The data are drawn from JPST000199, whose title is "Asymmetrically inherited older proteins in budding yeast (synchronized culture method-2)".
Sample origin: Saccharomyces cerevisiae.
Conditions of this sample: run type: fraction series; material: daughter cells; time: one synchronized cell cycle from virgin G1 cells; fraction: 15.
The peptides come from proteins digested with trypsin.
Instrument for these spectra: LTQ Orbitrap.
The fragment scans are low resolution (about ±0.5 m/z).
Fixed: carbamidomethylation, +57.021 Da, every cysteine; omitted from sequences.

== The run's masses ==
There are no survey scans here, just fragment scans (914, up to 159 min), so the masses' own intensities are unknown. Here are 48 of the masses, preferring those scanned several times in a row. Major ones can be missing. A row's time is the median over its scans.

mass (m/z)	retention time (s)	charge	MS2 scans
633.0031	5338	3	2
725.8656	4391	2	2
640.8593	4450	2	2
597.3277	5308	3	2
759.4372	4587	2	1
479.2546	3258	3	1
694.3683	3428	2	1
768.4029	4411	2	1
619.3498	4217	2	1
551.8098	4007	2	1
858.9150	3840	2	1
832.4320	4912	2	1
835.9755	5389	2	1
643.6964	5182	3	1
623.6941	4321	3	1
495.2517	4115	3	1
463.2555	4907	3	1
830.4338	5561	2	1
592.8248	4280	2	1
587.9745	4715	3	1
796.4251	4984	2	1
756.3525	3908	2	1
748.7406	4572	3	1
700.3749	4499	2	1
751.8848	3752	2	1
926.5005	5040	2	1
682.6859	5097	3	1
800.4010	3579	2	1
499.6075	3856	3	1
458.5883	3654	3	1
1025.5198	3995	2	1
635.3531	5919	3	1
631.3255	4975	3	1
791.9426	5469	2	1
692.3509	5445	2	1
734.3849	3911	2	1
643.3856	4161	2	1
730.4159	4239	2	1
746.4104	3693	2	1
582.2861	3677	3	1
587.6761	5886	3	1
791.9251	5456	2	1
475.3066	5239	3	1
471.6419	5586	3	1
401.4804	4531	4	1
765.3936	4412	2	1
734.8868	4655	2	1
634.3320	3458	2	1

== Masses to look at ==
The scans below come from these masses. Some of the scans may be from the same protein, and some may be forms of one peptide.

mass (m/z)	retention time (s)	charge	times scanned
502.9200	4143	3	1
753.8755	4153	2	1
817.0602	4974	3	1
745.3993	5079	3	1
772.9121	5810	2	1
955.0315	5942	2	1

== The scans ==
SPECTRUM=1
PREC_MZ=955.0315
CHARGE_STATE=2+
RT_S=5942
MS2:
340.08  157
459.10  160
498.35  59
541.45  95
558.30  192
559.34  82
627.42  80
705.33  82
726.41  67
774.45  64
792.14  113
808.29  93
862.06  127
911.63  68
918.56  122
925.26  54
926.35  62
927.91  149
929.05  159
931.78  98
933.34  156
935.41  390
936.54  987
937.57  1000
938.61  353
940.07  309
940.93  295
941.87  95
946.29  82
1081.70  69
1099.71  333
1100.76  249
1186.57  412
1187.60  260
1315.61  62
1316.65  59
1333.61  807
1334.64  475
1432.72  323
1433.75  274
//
Leading candidate: unassigned

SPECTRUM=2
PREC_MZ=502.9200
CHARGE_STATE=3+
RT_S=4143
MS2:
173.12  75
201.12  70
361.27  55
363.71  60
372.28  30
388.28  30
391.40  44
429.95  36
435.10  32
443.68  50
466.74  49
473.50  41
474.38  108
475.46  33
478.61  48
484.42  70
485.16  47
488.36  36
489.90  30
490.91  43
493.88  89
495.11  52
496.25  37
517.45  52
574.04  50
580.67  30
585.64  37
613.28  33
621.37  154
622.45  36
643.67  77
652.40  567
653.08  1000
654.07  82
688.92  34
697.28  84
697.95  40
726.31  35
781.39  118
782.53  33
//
Leading candidate: ISHYPQCFIVDK
Match confidence: 99%
Annotated peaks: [(173.12, "a2"), (201.12, "b2"), (361.27, "y3"), (363.71, "b6(2+)"), (391.40, "y6(2+)"), (443.68, "b7(2+)"), (474.38, "y4"), (475.46, "y4 13C"), (621.37, "y5"), (622.45, "y5 13C"), (697.28, "y11(2+)"), (726.31, "b6"), (781.39, "y6"), (782.53, "y6 13C")]

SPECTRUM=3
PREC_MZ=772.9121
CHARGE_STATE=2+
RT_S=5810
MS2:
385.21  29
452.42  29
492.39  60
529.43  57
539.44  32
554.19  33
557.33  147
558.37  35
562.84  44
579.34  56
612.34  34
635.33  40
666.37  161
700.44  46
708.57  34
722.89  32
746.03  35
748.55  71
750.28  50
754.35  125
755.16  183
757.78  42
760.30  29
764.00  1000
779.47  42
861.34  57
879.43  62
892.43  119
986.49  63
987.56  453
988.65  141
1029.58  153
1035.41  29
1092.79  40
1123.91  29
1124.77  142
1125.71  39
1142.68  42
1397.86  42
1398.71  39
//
Leading candidate: ECLLHLLSSPTFK
Match confidence: 99%
Annotated peaks: [(385.21, "b3-18"), (492.39, "y4"), (562.84, "y10-18(2+)"), (579.34, "y5"), (635.33, "b5-18"), (666.37, "y6"), (708.57, "y12(2+)"), (748.55, "b6-18"), (764.00, "precursor-18(2+)"), (779.47, "y7"), (879.43, "b7"), (892.43, "y8"), (1029.58, "y9"), (1124.77, "y10-18"), (1142.68, "y10"), (1397.86, "y12-18")]

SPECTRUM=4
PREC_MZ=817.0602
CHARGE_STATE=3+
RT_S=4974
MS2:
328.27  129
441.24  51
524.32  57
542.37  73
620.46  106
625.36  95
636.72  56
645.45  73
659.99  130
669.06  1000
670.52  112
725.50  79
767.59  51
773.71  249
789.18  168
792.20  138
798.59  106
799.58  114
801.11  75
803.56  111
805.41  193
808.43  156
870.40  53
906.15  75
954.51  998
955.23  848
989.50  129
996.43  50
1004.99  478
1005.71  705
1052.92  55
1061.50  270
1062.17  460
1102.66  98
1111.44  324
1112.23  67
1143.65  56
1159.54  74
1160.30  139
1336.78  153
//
Leading candidate: MPVITPAYPSMCATHNITESTK
Match confidence: 90%
Annotated peaks: [(328.27, "b3"), (441.24, "b4"), (524.32, "b5-18"), (542.37, "b5"), (636.72, "y17(3+)"), (670.52, "y18(3+)"), (773.71, "y21(3+)"), (789.18, "y14(2+)"), (792.20, "y7"), (870.40, "y15(2+)"), (906.15, "y16(2+)"), (954.51, "y17(2+)"), (1004.99, "y18(2+)"), (1061.50, "y19(2+)"), (1111.44, "y20(2+)"), (1159.54, "y21(2+)")]

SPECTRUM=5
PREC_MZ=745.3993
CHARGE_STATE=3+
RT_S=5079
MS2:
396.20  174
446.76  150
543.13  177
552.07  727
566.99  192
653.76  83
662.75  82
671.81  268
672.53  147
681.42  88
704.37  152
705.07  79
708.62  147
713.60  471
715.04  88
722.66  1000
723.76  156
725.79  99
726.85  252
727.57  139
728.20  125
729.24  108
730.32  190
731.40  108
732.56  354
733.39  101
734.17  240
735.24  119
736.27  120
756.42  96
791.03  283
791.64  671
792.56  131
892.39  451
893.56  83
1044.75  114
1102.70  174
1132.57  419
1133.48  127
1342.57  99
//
Leading candidate: VTSHAFISSSDPITPSINNLK[Label:13C(6)]
Match confidence: 60%
Annotated peaks: [(396.20, "y7(2+)"), (446.76, "y8(2+)"), (552.07, "y10(2+)"), (566.99, "b11(2+)"), (671.81, "b13(2+)"), (713.60, "b14-18(2+)"), (722.66, "b14(2+)"), (756.42, "b7"), (791.64, "y7"), (792.56, "y7 13C"), (892.39, "y8"), (893.56, "y8 13C"), (1102.70, "y10"), (1132.57, "b11"), (1133.48, "b11 13C"), (1342.57, "b13")]

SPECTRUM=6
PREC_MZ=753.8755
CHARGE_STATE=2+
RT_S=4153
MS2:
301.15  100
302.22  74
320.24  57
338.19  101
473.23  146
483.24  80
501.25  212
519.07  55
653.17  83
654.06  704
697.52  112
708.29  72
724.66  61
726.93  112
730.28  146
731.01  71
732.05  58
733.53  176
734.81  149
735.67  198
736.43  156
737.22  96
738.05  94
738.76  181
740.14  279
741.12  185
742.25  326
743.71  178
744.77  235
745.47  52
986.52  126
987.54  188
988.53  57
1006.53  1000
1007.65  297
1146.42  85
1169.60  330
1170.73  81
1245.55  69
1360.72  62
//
Leading candidate: ISHYPQCFIVDK
Match confidence: 99%
Annotated peaks: [(320.24, "b3-18"), (338.19, "b3"), (473.23, "a4"), (483.24, "b4-18"), (501.25, "b4"), (654.06, "y10(2+)"), (697.52, "y11(2+)"), (708.29, "b6-18"), (744.77, "precursor-18(2+)"), (1006.53, "y8"), (1007.65, "y8 13C"), (1146.42, "b9"), (1169.60, "y9"), (1170.73, "y9 13C"), (1245.55, "b10"), (1360.72, "b11")]

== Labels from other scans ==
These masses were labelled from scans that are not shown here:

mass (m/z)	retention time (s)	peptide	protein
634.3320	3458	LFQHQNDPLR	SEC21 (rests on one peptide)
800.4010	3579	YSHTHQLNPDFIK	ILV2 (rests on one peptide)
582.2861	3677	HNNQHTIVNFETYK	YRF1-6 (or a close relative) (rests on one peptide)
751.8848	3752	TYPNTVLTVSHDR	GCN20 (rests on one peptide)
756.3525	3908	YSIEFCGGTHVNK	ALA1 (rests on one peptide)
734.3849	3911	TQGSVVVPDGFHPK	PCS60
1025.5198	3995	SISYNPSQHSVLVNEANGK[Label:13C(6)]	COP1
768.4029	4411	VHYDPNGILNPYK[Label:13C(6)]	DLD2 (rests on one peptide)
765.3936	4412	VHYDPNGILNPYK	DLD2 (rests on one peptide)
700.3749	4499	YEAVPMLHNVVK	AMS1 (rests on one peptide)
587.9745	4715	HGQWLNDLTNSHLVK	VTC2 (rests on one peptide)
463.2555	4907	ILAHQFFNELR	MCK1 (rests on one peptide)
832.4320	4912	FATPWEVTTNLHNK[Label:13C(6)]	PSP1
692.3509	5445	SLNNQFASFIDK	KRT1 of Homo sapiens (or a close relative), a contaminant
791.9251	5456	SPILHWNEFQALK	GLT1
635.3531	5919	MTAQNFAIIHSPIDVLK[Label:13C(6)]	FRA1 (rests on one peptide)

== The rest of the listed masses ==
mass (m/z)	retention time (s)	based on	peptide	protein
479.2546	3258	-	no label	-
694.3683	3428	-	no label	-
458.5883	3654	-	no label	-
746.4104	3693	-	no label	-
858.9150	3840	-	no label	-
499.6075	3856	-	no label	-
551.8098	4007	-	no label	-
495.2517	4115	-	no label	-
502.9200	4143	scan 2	ISHYPQCFIVDK	TRM82
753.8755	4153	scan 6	ISHYPQCFIVDK	TRM82
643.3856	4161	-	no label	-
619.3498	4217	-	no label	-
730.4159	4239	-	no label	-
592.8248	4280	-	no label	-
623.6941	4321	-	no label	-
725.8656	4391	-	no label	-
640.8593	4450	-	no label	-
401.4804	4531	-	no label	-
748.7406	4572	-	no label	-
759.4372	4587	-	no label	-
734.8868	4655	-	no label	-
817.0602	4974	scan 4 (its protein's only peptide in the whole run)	MPVITPAYPSMCATHNITESTK	PAP1 (rests on one peptide)
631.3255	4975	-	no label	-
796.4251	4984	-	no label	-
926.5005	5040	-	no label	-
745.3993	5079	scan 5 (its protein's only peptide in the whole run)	VTSHAFISSSDPITPSINNLK[Label:13C(6)] (uncertain)	NUP170, if the peptide is right (rests on one peptide)
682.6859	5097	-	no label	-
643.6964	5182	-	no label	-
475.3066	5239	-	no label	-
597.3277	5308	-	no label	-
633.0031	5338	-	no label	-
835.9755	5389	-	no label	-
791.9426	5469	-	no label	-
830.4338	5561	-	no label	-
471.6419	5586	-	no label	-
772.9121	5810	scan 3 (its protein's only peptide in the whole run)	ECLLHLLSSPTFK	URB2 (rests on one peptide)
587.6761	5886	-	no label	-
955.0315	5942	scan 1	no label	-